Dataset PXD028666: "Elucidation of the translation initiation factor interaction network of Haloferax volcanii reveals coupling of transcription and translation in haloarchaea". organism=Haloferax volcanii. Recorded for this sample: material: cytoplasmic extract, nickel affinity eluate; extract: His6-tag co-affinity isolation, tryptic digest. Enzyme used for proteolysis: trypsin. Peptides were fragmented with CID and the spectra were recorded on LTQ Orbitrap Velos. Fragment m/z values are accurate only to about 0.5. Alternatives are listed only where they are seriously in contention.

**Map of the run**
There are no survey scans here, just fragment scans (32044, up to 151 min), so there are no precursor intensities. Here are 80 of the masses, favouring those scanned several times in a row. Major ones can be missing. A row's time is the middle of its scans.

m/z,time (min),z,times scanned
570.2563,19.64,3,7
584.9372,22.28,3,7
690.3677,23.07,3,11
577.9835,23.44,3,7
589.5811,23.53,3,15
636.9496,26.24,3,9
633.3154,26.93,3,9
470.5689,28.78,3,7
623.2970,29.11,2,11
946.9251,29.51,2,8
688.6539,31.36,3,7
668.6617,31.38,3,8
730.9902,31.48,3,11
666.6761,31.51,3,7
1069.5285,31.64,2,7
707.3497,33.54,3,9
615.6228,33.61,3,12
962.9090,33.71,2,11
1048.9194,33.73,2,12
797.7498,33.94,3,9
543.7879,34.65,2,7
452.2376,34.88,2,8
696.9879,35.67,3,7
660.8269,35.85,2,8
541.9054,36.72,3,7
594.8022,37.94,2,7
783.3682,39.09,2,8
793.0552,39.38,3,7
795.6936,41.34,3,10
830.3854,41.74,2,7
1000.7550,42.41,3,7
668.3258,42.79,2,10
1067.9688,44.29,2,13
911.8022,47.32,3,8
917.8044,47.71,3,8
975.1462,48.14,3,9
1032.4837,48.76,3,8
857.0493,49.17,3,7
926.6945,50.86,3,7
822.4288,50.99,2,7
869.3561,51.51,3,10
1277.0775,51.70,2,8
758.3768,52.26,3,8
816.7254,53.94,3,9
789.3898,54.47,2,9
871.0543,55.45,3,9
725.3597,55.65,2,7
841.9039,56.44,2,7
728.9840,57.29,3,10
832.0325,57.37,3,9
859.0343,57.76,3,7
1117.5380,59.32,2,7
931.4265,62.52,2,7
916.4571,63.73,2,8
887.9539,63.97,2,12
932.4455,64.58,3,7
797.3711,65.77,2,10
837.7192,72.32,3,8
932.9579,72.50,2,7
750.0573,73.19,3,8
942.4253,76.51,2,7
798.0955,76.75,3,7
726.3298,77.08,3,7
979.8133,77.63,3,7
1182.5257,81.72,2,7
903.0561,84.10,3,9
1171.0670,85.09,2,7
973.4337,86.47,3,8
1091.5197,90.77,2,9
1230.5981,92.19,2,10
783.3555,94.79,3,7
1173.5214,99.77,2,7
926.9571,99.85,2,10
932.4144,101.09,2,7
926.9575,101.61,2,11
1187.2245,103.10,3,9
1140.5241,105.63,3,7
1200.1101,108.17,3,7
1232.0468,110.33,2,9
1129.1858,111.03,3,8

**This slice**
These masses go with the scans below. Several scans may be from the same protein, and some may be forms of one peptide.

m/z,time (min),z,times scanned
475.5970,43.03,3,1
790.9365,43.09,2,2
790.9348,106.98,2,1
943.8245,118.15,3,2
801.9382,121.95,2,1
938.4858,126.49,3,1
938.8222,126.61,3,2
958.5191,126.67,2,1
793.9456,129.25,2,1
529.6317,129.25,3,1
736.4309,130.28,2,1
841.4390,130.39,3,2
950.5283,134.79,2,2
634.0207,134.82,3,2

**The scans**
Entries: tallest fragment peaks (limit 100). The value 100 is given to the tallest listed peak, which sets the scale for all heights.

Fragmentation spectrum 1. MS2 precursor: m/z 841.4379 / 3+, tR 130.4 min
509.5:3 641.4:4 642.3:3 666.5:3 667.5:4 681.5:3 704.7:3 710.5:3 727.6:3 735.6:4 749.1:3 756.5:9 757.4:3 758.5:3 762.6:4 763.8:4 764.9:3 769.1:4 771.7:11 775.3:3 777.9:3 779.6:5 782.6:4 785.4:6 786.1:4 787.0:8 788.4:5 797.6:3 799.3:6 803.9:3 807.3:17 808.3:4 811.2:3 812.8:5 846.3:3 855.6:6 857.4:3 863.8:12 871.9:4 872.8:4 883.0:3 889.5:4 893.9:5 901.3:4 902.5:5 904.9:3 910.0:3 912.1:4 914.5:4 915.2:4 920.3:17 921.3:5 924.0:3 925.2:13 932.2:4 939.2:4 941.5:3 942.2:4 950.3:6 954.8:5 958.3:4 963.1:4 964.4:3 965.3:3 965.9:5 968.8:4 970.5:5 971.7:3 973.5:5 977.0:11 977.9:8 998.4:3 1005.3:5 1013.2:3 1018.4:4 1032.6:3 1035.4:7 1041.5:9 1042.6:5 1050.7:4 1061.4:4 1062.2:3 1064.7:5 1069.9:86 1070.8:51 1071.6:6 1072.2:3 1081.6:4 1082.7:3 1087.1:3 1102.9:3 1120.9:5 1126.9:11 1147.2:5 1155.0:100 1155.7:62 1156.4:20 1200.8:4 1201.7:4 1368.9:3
Ions assigned: 641.4 y5, 756.5 y6 +D, 855.6 y7 +V, 954.8 y8 +V, 1200.8 y10 +MD, 771.7 y13^2 +VNK, 807.3 y14^2 +A, 863.8 y15^2 +I, 920.3 y16^2 +I, 1041.5 y18^2 +EL, 1069.9 y19^2 +G, 1155.0 y21^2 +GI, 797.6 b8, 757.4 y6 isotope, 1201.7 y10 isotope
Candidate: TLGIGELIIAVNKMDVVDYSEDK, probability 99%
Protein: Elongation factor 1-alpha (tuf, A0A6C0USX6)

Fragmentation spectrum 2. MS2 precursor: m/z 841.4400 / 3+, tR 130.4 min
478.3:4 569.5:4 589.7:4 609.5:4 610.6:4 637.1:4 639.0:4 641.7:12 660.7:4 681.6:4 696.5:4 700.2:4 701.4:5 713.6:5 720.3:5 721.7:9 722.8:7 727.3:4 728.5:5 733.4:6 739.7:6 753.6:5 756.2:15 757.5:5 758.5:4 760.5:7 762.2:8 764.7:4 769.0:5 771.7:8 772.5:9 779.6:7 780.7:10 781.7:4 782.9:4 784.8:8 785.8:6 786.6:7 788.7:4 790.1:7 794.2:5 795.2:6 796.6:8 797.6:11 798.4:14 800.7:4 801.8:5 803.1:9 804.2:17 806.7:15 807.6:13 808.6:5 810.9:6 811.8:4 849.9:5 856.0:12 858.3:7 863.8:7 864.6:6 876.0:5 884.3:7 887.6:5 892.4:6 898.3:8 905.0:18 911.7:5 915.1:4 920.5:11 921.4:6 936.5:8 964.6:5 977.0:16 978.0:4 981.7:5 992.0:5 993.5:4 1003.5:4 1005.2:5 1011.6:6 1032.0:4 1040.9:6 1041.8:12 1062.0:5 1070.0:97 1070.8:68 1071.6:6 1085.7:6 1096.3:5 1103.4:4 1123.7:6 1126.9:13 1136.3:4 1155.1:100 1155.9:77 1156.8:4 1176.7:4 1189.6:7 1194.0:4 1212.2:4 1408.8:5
The same precursor as scan 1 and at about the same time. The peaks in common include that scan's b8, y6, y13^2, y19^2 and y21^2.
Ions assigned: 478.3 y4, 756.2 y6 +DY, 771.7 y13^2, 1070.0 y19^2, 1155.1 y21^2 +GI, 797.6 b8, 981.7 b10 +IA, 784.8 b15^2, 936.5 y8-H2O
Candidate: TLGIGELIIAVNKMDVVDYSEDK, probability 99%
Protein: Elongation factor 1-alpha (tuf, A0A6C0USX6)

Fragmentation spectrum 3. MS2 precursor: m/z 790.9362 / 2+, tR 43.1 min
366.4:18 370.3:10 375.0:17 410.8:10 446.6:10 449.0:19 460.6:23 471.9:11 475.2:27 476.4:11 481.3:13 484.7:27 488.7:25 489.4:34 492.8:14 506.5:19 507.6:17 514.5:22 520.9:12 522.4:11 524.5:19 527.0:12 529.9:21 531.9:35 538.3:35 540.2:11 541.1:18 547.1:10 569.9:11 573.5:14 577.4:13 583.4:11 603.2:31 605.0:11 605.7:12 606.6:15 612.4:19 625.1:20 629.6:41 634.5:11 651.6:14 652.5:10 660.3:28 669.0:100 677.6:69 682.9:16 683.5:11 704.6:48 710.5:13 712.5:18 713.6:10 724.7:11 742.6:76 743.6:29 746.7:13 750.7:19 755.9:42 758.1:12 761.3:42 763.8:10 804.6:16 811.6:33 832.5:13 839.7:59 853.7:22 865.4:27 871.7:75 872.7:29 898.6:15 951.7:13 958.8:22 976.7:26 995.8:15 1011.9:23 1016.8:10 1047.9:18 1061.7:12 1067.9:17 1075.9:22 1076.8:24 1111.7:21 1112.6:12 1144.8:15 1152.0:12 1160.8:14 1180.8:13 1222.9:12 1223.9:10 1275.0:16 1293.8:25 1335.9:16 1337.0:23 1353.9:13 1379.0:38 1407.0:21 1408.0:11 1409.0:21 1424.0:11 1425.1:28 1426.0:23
Ions assigned: 506.5 y4, 605.7 y5 +V, 742.6 y6 +H, 871.7 y7 +E, 514.5 y8^2 +R, 1353.9 y11 +PQT, 677.6 y11^2, 1425.1 y12 +A, 710.5 b7, 839.7 b8 +E, 976.7 b9 +H, 1222.9 b11 +VF, 1335.9 b12 +L, 853.7 y7-H2O, 1337.0 y11-NH3, 1407.0 b13 or y12-H2O, 743.6 y6 isotope, 872.7 y7 isotope, 1223.9 b11 isotope, 1426.0 y12 isotope
Candidate: GVAPQTREHVFLAR, probability 99%
Protein: Elongation factor 1-alpha (tuf, A0A6C0USX6)

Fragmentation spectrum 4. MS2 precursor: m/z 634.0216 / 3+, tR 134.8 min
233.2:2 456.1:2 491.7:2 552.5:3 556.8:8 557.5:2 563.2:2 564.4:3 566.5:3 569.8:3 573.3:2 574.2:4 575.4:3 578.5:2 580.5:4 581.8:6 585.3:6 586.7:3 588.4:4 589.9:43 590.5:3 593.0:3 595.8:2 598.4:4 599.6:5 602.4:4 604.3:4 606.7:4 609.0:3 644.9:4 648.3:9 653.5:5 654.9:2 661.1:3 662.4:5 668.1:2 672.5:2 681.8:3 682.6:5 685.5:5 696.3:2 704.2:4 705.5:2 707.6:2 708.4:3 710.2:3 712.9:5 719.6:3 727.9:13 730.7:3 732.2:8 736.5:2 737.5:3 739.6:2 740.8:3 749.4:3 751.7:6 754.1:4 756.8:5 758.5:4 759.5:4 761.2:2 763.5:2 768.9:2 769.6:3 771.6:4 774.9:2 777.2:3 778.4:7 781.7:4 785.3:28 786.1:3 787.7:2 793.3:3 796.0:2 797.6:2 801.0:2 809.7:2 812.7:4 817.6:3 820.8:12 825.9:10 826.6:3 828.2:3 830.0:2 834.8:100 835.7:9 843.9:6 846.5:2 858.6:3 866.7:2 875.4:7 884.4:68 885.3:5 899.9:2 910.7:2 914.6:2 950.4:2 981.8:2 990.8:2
Ions assigned: 910.7 b9, 727.9 b14^2, 785.3 b15^2 +D, 834.8 b16^2 +V, 884.4 b17^2 +V, 825.9 b16-H2O^2 or b16-NH3^2
Candidate: TLGIGELIIAVNKMDVVD, probability 95%
Protein: Elongation factor 1-alpha (tuf, A0A6C0USX6)

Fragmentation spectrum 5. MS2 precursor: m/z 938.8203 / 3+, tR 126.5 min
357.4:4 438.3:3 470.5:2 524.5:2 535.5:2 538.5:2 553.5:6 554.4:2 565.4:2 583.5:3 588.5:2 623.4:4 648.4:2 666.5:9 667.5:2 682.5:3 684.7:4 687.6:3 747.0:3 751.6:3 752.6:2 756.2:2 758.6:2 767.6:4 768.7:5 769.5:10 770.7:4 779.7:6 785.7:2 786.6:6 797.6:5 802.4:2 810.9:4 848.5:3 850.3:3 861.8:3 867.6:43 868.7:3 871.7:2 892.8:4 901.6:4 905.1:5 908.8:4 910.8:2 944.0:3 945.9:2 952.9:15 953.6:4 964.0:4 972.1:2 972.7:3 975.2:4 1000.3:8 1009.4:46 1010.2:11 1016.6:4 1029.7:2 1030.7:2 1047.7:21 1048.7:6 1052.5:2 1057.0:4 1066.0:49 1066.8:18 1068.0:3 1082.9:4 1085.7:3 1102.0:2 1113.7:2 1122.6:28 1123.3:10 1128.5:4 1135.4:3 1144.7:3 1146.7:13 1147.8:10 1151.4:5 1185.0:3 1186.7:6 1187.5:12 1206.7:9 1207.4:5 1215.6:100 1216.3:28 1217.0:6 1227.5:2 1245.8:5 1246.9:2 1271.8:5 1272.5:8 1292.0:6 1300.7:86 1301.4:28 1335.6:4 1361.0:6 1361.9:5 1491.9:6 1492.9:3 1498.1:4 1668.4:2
Against scan 2, this peptide measures about 292.14 Da heavier. Shared peaks include that scan's b8. Moved by the same mass, divided by the ion's charge: that scan's y19^2 to 1215.6 (y21^2 here), y21^2 to 1300.7 (y23^2 here).
Ions assigned: 438.3 y3 +KYK, 682.5 y5 +ED, 769.5 y6 +S, 1047.7 y8 +DY, 1146.7 y9 +V, 1245.8 y10 +V, 1491.9 y12 +MD, 952.9 y16^2, 1009.4 y17^2 +I, 1066.0 y18^2 +I, 1187.5 y20^2 +EL, 1215.6 y21^2 +G, 1272.5 y22^2 +I, 1300.7 y23^2 +G, 867.6 y23^3, 684.7 b7, 797.6 b8 +I, 910.8 b9 +I, 785.7 b15^2, 535.5 y4-H2O, 1206.7 y21-H2O^2, 666.5 b7-H2O, 779.7 b8-H2O, 892.8 b9-H2O, 1122.6 y19^2 or b21-H2O^2, 667.5 b7-H2O isotope, 770.7 y6 isotope, 1048.7 y8 isotope, 1147.8 y9 isotope, 1246.9 y10 isotope, 1492.9 y12 isotope
Candidate: TLGIGELIIAVN(+0.98)KMDVVDYSEDKYK, probability 50%; something else, probability 50%
Protein: Elongation factor 1-alpha (tuf, A0A6C0USX6), if the peptide is right

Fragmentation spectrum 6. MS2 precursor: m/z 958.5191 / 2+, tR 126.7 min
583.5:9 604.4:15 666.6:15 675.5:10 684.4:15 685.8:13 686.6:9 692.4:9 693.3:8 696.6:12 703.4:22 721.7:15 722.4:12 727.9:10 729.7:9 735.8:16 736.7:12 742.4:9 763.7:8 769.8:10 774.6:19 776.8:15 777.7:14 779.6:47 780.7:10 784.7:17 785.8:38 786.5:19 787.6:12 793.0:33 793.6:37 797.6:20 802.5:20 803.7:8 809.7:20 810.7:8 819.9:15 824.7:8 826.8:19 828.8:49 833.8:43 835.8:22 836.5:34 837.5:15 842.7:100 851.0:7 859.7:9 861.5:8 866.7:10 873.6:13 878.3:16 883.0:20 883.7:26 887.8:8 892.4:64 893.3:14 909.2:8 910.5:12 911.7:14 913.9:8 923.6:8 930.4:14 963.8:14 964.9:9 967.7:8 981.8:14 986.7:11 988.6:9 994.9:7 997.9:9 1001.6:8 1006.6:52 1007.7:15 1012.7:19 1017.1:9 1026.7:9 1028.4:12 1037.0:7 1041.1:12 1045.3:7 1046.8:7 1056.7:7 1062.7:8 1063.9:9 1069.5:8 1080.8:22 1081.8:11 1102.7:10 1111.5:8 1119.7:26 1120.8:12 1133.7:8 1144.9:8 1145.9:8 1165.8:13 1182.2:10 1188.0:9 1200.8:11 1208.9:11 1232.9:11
Ions assigned: 722.4 y6, 836.5 y7 +N, 1006.6 y9 +AV, 1119.7 y10 +I, 1232.9 y11 +I, 797.6 b8, 1080.8 b11 +IAV, 892.4 b17^2, 988.6 y9-H2O, 666.6 b7-H2O, 779.6 b8-H2O, 1062.7 b11-H2O, 842.7 b16^2 or y16-H2O^2, 780.7 b8-H2O isotope, 837.5 y7 isotope, 1007.7 y9 isotope, 1081.8 b11 isotope, 1120.8 y10 isotope
Candidate: TLGIGELIIAVNKM(+15.99)DVVD, probability 99%
Protein: Elongation factor 1-alpha (tuf, A0A6C0USX6)

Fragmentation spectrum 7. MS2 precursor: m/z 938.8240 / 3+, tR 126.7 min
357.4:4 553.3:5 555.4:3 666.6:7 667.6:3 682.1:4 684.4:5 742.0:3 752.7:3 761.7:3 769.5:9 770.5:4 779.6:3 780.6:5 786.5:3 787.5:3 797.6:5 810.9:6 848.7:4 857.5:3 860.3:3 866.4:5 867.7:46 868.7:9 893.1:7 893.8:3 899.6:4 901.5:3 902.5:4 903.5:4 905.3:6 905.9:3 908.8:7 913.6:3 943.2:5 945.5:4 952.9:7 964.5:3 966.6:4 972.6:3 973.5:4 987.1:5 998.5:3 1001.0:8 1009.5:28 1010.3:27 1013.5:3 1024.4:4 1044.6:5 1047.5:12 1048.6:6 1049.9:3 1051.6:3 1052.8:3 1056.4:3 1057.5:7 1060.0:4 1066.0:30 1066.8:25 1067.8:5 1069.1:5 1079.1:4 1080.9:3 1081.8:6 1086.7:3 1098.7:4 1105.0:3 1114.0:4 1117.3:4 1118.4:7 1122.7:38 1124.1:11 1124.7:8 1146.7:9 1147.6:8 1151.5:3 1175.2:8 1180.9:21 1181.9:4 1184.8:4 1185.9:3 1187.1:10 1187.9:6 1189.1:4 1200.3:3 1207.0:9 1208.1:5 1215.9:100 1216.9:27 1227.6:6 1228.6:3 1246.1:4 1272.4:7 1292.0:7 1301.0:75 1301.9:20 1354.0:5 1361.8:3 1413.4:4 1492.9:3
Ions assigned: -
Candidate: no peptide assigned

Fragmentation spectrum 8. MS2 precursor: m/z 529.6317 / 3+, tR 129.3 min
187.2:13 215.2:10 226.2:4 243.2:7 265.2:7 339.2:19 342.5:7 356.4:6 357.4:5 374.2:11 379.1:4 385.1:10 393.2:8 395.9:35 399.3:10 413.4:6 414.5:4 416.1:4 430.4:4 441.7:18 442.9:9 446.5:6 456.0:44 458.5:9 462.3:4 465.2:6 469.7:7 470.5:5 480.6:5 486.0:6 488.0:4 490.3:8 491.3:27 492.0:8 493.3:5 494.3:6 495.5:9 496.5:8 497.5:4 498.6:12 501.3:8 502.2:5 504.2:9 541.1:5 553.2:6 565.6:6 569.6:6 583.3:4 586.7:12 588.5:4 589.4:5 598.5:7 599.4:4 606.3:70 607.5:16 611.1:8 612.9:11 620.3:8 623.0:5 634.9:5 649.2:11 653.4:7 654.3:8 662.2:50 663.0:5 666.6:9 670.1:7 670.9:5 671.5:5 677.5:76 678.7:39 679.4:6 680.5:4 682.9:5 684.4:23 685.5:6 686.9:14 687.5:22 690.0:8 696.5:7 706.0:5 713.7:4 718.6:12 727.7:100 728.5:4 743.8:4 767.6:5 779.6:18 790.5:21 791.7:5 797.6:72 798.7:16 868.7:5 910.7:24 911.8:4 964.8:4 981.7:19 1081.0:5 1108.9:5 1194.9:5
Against scan 1, the neutral mass is about 935.42 Da lighter. The peaks in common include that scan's b8. Moved by the same mass, divided by the ion's charge: that scan's y10 to 265.2 (y2 here), y14^2 to 339.2 (y6^2 here), y15^2 to 395.9 (y7^2 here), y21^2 to 686.9 (y13^2 here).
Ions assigned: 265.2 y2 +MD, 393.2 y3 +K, 606.3 y5 +VN, 677.5 y6 +A, 339.2 y6^2, 790.5 y7 +I, 395.9 y7^2, 686.9 y13^2, 215.2 b2 +TL, 684.4 b7, 797.6 b8 +I, 399.3 b8^2, 910.7 b9 +I, 456.0 b9^2, 981.7 b10 +A, 491.3 b10^2, 1194.9 b12 +VN, 662.2 b13^2 +K, 727.7 b14^2 +M, 490.3 y4-NH3, 718.6 b14-H2O^2, 187.2 a2, 607.5 y5 isotope, 685.5 b7 isotope, 791.7 y7 isotope, 798.7 b8 isotope, 911.8 b9 isotope
Candidate: TLGIGELIIAVNKMD, probability 99%
Protein: Elongation factor 1-alpha (tuf, A0A6C0USX6)

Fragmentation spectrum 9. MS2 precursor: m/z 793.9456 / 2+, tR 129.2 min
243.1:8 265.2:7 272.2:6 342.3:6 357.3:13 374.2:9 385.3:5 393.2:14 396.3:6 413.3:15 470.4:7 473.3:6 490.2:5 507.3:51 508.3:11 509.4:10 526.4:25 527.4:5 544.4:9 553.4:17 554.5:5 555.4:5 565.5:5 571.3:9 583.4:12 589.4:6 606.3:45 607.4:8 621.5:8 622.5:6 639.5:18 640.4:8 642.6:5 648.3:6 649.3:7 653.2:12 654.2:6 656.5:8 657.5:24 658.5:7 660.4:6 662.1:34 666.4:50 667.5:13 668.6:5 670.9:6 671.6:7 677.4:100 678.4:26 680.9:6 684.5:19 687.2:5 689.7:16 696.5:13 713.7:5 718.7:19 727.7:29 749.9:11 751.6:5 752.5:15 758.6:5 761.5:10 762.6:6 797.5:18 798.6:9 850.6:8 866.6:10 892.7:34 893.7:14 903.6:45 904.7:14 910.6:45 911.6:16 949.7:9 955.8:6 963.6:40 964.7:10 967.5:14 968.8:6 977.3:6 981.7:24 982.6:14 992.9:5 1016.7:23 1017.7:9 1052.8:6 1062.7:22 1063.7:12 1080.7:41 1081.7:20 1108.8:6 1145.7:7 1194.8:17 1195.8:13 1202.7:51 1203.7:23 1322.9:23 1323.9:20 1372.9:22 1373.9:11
Same neutral mass as scan 8, in a different charge state and at about the same time. Shared peaks include that scan's b10, b12, b13^2, y2, y3, y5, y6 and y13^2.
Ions assigned: 265.2 y2 +MD, 393.2 y3 +K, 507.3 y4 +N, 606.3 y5 +V, 677.4 y6 +A, 903.6 y8 +II, 1016.7 y9 +L, 1145.7 y10 +E, 1202.7 y11 +G, 1372.9 y13 +GI, 687.2 y13^2, 272.2 b3 +TLG, 385.3 b4 +I, 571.3 b6 +GE, 684.5 b7 +L, 797.5 b8 +I, 910.6 b9 +I, 981.7 b10 +A, 1080.7 b11 +V, 1194.8 b12 +N, 1322.9 b13 +K, 662.1 b13^2, 490.2 y4-NH3, 589.4 y5-NH3, 660.4 y6-NH3, 553.4 b6-H2O, 666.4 b7-H2O, 892.7 b9-H2O, 963.6 b10-H2O, 1062.7 b11-H2O, 357.3 a4, 656.5 a7, 1052.8 a11, 508.3 y4 isotope, 554.5 b6-H2O isotope, 607.4 y5 isotope, 667.5 b7-H2O isotope, 678.4 y6 isotope, 798.6 b8 isotope, 893.7 b9-H2O isotope, 904.7 y8 isotope, 911.6 b9 isotope, 964.7 b10-H2O isotope, 982.6 b10 isotope, 1017.7 y9 isotope, 1063.7 b11-H2O isotope, 1081.7 b11 isotope, 1195.8 b12 isotope, 1203.7 y11 isotope, 1323.9 b13 isotope, 1373.9 y13 isotope
Candidate: TLGIGELIIAVNKMD, probability 99%
Protein: Elongation factor 1-alpha (tuf, A0A6C0USX6)

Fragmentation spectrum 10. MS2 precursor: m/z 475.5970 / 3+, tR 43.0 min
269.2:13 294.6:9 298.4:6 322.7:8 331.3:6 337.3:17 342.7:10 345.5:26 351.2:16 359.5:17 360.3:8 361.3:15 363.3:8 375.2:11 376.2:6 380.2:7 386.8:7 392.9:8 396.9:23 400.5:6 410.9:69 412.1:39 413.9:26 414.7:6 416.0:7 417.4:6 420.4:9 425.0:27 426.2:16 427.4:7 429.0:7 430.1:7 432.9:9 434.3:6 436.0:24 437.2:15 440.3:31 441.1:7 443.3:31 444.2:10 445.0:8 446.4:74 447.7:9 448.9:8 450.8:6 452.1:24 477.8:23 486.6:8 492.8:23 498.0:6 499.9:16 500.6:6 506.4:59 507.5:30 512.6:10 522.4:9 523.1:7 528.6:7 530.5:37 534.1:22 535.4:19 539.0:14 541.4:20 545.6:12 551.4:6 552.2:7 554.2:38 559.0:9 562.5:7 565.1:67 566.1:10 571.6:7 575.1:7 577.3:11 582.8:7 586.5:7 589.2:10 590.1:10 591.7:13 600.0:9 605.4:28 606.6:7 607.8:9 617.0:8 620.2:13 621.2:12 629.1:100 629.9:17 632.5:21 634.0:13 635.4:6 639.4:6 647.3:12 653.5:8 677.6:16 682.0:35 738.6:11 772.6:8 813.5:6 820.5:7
Against scan 3, this peptide measures about 156.09 Da lighter. Shared peaks include scan 3's y4, y5 and y11^2. Moved by the same mass: scan 3's b7 to 554.2 (b5 here), b9 to 820.5 (b7 here).
Ions assigned: 506.4 y4, 605.4 y5 +V, 565.1 y9^2, 629.1 y10^2 +Q, 677.6 y11^2 +P, 554.2 b5, 820.5 b7 +EH, 410.9 b7^2, 534.1 b9^2 +VF, 380.2 b4-H2O, 269.2 a3, 606.6 y5 isotope
Candidate: APQTREHVFLAR, probability 99%
Protein: Elongation factor 1-alpha (tuf, A0A6C0USX6)

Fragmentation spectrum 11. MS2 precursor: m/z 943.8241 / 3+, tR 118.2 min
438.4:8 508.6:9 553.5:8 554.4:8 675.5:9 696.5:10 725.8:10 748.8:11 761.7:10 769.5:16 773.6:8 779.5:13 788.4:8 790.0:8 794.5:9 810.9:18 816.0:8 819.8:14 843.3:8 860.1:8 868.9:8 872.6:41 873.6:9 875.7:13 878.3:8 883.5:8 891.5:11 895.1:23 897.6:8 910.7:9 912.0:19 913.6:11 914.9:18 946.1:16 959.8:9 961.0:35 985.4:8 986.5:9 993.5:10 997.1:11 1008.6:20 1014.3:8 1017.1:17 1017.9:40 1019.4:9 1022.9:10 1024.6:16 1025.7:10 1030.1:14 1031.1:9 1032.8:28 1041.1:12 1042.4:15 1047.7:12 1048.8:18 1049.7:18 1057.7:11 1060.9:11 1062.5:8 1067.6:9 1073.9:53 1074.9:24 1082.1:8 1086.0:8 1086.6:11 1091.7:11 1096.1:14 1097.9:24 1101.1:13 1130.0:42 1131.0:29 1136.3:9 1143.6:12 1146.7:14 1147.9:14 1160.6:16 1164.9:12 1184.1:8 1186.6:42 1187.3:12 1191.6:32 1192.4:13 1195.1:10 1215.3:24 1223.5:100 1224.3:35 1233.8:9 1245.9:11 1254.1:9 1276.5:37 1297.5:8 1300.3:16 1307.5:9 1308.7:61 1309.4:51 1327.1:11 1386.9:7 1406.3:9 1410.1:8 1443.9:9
Compared with scan 1, the neutral mass is about 307.16 Da heavier. Moved by the same mass, divided by the ion's charge: scan 1's y15^2 to 1017.1 (y17^2 here), y16^2 to 1073.9 (y18^2 here), y19^2 to 1223.5 (y21^2 here).
Ions assigned: 438.4 y3 +KYK, 1047.7 y8, 1146.7 y9 +V, 875.7 y14^2, 1017.1 y17^2 +IAV, 1073.9 y18^2 +I, 1130.0 y19^2 +L, 1223.5 y21^2 +GE, 872.6 y23^3 +GI, 769.5 y6 or a8
Candidate: TLGIGELIIAVNKM(+15.99)DVVDYSEDKYK, probability 98%
Protein: Elongation factor 1-alpha (tuf, A0A6C0USX6)

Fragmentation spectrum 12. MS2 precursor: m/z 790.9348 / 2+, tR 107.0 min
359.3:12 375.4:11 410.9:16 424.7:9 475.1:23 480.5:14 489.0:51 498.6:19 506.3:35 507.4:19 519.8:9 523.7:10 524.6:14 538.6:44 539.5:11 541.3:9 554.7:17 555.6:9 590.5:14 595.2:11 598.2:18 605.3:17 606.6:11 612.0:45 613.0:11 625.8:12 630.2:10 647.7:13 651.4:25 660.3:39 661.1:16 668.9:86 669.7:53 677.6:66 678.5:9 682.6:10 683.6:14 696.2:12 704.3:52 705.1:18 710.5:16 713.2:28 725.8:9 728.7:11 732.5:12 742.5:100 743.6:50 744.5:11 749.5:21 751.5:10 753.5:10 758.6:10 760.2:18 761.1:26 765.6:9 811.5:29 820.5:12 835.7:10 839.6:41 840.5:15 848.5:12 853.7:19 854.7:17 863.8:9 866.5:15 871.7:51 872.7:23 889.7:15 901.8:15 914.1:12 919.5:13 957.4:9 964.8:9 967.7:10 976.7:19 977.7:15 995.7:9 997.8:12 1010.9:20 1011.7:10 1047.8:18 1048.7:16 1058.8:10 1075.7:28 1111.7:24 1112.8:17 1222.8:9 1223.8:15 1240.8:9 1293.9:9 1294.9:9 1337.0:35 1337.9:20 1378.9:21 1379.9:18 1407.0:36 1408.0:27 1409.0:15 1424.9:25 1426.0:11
Same precursor as scan 3, but 64 min later. Recurring here: scan 3's b9, b11, y4, y5, y6, y7, y11^2 and y12.
Ions assigned: 359.3 y3 +LAR, 506.3 y4 +F, 605.3 y5 +V, 742.5 y6 +H, 871.7 y7 +E, 677.6 y11^2, 1424.9 y12 +A, 713.2 y12^2, 710.5 b7, 839.6 b8 +E, 976.7 b9 +H, 489.0 b9^2, 1075.7 b10 +V, 538.6 b10^2, 1222.8 b11 +F, 612.0 b11^2, 1407.0 b13 +LA, 704.3 b13^2 or y12-H2O^2, 743.6 y6 isotope, 840.5 b8 isotope, 872.7 y7 isotope, 977.7 b9 isotope, 1408.0 b13 isotope, 1426.0 y12 isotope
Candidate: GVAPQTREHVFLAR, probability 99%
Protein: Elongation factor 1-alpha (tuf, A0A6C0USX6)

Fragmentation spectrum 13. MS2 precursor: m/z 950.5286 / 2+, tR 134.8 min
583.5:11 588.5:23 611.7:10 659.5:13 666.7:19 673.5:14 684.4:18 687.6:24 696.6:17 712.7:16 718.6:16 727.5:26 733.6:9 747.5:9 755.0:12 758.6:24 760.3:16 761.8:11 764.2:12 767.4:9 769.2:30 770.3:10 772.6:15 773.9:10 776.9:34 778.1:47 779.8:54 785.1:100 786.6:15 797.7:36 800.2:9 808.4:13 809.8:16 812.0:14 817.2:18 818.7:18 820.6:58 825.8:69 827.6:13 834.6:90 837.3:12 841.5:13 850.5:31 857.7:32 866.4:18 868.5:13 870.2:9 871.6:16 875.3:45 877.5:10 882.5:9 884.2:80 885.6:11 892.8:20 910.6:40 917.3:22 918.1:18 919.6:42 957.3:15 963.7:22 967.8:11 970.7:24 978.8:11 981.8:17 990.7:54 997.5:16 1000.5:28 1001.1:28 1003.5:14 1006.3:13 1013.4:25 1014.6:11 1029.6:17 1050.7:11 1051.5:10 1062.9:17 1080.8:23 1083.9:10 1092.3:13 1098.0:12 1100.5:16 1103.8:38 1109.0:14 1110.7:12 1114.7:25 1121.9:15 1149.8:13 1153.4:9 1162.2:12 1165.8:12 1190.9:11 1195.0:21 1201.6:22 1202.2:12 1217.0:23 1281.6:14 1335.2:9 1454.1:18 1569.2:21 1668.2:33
The same neutral mass as scan 4, in a different charge state and at about the same time. Recurring here: that scan's b9, b15^2 and b17^2.
Ions assigned: 820.6 y7, 919.6 y8 +V, 990.7 y9 +A, 1103.8 y10 +I, 1217.0 y11 +I, 758.6 y14^2 +GEL, 797.7 b8, 910.6 b9 +I, 981.8 b10 +A, 1080.8 b11 +V, 1454.1 b14 +NKM, 785.1 b15^2 +D, 1668.2 b16 +V, 884.2 b17^2 +V, 892.8 b9-H2O, 1062.9 b11-H2O, 834.6 b16^2 or y16-H2O^2
Candidate: TLGIGELIIAVNKMDVVD, probability 99%
Protein: Elongation factor 1-alpha (tuf, A0A6C0USX6)

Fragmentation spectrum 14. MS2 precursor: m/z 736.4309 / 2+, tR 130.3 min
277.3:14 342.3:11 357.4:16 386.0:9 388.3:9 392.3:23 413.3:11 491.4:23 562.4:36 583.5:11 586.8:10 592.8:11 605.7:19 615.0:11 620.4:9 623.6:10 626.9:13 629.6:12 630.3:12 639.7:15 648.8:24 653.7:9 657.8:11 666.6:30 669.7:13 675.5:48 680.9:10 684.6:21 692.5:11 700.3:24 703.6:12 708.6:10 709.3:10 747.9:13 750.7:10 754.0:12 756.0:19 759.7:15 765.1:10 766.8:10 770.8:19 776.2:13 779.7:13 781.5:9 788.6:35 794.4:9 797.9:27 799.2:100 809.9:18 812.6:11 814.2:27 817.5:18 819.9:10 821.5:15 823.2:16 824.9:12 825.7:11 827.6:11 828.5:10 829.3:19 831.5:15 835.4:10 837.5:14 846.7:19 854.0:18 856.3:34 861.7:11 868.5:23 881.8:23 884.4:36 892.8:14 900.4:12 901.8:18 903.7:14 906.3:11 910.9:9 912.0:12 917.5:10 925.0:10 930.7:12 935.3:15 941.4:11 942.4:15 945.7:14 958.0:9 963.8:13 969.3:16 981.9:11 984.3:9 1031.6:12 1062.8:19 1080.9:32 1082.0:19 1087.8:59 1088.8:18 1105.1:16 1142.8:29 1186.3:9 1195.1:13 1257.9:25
Compared with scan 8, this peptide measures about 115.03 Da lighter. The peaks in common include scan 8's b7. Shifted by that mass, divided by the ion's charge: scan 8's y5 to 491.4 (y4 here), y6 to 562.4 (y5 here), y7 to 675.5 (y6 here), y13^2 to 629.6 (y12^2 here).
Ions assigned: 392.3 y3 +NKM, 491.4 y4 +V, 562.4 y5 +A, 675.5 y6 +I, 788.6 y7 +I, 901.8 y8 +L, 1087.8 y10 +GE, 1257.9 y12 +GI, 629.6 y12^2, 684.6 b7, 1080.9 b11, 666.6 b7-H2O, 1062.8 b11-H2O, 357.4 a4, 1082.0 b11 isotope, 1088.8 y10 isotope
Candidate: TLGIGELIIAVNKM, probability 99%
Protein: Elongation factor 1-alpha (tuf, A0A6C0USX6)

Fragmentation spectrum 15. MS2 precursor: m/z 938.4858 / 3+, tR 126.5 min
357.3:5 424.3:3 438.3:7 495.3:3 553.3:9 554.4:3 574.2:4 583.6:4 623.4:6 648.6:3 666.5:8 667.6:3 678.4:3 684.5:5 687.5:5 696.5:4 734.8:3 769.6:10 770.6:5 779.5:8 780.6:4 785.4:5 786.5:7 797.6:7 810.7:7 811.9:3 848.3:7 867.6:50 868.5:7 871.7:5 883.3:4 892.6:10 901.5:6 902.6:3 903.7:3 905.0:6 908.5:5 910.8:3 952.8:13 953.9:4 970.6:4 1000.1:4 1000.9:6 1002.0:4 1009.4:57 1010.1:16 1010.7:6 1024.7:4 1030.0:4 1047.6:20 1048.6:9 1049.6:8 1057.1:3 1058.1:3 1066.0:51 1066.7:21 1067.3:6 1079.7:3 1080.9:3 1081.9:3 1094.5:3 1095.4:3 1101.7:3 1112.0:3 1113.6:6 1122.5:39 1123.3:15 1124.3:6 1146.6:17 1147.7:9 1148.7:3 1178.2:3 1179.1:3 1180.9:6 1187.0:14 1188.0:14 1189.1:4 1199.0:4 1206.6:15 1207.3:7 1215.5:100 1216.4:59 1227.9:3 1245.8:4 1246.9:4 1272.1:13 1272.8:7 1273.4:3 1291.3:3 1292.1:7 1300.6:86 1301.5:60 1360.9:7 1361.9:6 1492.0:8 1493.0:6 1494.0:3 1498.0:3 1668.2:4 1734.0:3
Compared with scan 11, this peptide measures about 16.01 Da lighter. Shared peaks include scan 11's y3, y8 and y9. Shifted by that mass, divided by the ion's charge: scan 11's y14^2 to 867.6, y17^2 to 1009.4, y18^2 to 1066.0, y19^2 to 1122.5, y21^2 to 1215.5.
Ions assigned: 438.3 y3 +KYK, 553.3 y4 +D, 769.6 y6 +SE, 1047.6 y8 +DY, 1146.6 y9 +V, 867.6 y14^2, 952.8 y16^2 +AV, 1009.4 y17^2 +I, 1066.0 y18^2 +I, 1122.5 y19^2 +L, 1187.0 y20^2 +E, 1215.5 y21^2 +G, 1272.1 y22^2 +I, 1300.6 y23^2 +G, 684.5 b7, 797.6 b8 +I, 910.8 b9 +I, 1080.9 b11 +AV, 1668.2 b16, 1066.7 b20^2, 424.3 b5-H2O, 666.5 b7-H2O, 779.5 b8-H2O, 892.6 b9-H2O, 1206.6 y21-H2O^2 or y21-NH3^2, 554.4 y4 isotope, 667.6 b7-H2O isotope, 770.6 y6 isotope, 780.6 b8-H2O isotope, 1048.6 y8 isotope, 1147.7 y9 isotope
Candidate: TLGIGELIIAVNKMDVVDYSEDKYK, probability 90%
Protein: Elongation factor 1-alpha (tuf, A0A6C0USX6)

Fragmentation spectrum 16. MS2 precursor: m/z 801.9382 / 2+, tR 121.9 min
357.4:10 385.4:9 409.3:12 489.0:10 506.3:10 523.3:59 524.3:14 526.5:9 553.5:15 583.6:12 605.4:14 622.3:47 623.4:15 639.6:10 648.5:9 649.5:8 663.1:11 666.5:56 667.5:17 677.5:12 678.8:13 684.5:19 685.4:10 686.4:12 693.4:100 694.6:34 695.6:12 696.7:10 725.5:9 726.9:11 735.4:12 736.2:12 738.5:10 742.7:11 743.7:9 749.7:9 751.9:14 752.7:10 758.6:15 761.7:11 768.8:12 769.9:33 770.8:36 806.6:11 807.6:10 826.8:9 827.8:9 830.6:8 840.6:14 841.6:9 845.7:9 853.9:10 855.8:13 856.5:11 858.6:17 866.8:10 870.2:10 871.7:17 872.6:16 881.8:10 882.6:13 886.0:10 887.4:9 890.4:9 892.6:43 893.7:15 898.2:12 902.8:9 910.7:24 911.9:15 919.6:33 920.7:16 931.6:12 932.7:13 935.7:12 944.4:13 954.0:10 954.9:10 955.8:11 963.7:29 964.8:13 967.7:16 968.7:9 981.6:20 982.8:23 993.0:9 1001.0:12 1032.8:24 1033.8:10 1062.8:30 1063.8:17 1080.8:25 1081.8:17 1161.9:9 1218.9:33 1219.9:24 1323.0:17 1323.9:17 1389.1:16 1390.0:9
Relative to scan 9, this peptide measures about 15.99 Da heavier. Shared peaks include that scan's b4, b7, b9, b10, b11 and b13. Shifted by that mass: scan 9's y3 to 409.3, y4 to 523.3, y5 to 622.3, y6 to 693.4, y8 to 919.6.
Ions assigned: 409.3 y3 +KM(+15.99)D, 523.3 y4 +N, 622.3 y5 +V, 693.4 y6 +A, 806.6 y7 +I, 919.6 y8 +I, 1032.8 y9 +L, 1218.9 y11 +GE, 385.4 b4, 684.5 b7 +GEL, 910.7 b9 +II, 981.6 b10 +A, 1080.8 b11 +V, 1323.0 b13 +NK, 506.3 y4-NH3, 605.4 y5-NH3, 553.5 b6-H2O, 892.6 b9-H2O, 963.7 b10-H2O, 357.4 a4, 666.5 y12^2 or b7-H2O, 524.3 y4 isotope, 623.4 y5 isotope, 685.4 b7 isotope, 694.6 y6 isotope, 893.7 b9-H2O isotope, 920.7 y8 isotope, 964.8 b10-H2O isotope, 1033.8 y9 isotope, 1081.8 b11 isotope, 1219.9 y11 isotope, 1323.9 b13 isotope
Candidate: TLGIGELIIAVNKM(+15.99)D, probability 99%
Protein: Elongation factor 1-alpha (tuf, A0A6C0USX6)

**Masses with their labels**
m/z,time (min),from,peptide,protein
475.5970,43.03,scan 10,APQTREHVFLAR,tuf
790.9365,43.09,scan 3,GVAPQTREHVFLAR,tuf
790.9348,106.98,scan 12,GVAPQTREHVFLAR,tuf
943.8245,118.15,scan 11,TLGIGELIIAVNKM(+15.99)DVVDYSEDKYK,tuf
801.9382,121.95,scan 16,TLGIGELIIAVNKM(+15.99)D,tuf
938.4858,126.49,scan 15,TLGIGELIIAVNKMDVVDYSEDKYK,tuf
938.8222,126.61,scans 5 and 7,TLGIGELIIAVN(+0.98)KMDVVDYSEDKYK (uncertain),"tuf, if the peptide is right"
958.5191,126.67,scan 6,TLGIGELIIAVNKM(+15.99)DVVD,tuf
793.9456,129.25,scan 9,TLGIGELIIAVNKMD,tuf
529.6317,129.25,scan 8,TLGIGELIIAVNKMD,tuf
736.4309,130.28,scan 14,TLGIGELIIAVNKM,tuf
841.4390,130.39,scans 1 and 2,TLGIGELIIAVNKMDVVDYSEDK,tuf
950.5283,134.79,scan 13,TLGIGELIIAVNKMDVVD,tuf
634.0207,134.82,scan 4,TLGIGELIIAVNKMDVVD,tuf

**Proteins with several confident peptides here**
- Scans 1, 2, 3, 4, 6, 8, 9, 10, 11, 12, 13, 14, 15 and 16: 7 peptides of Elongation factor 1-alpha (tuf, A0A6C0USX6). These scans cover residues 120-158 of its 421 residues. Scan 5 may belong here too.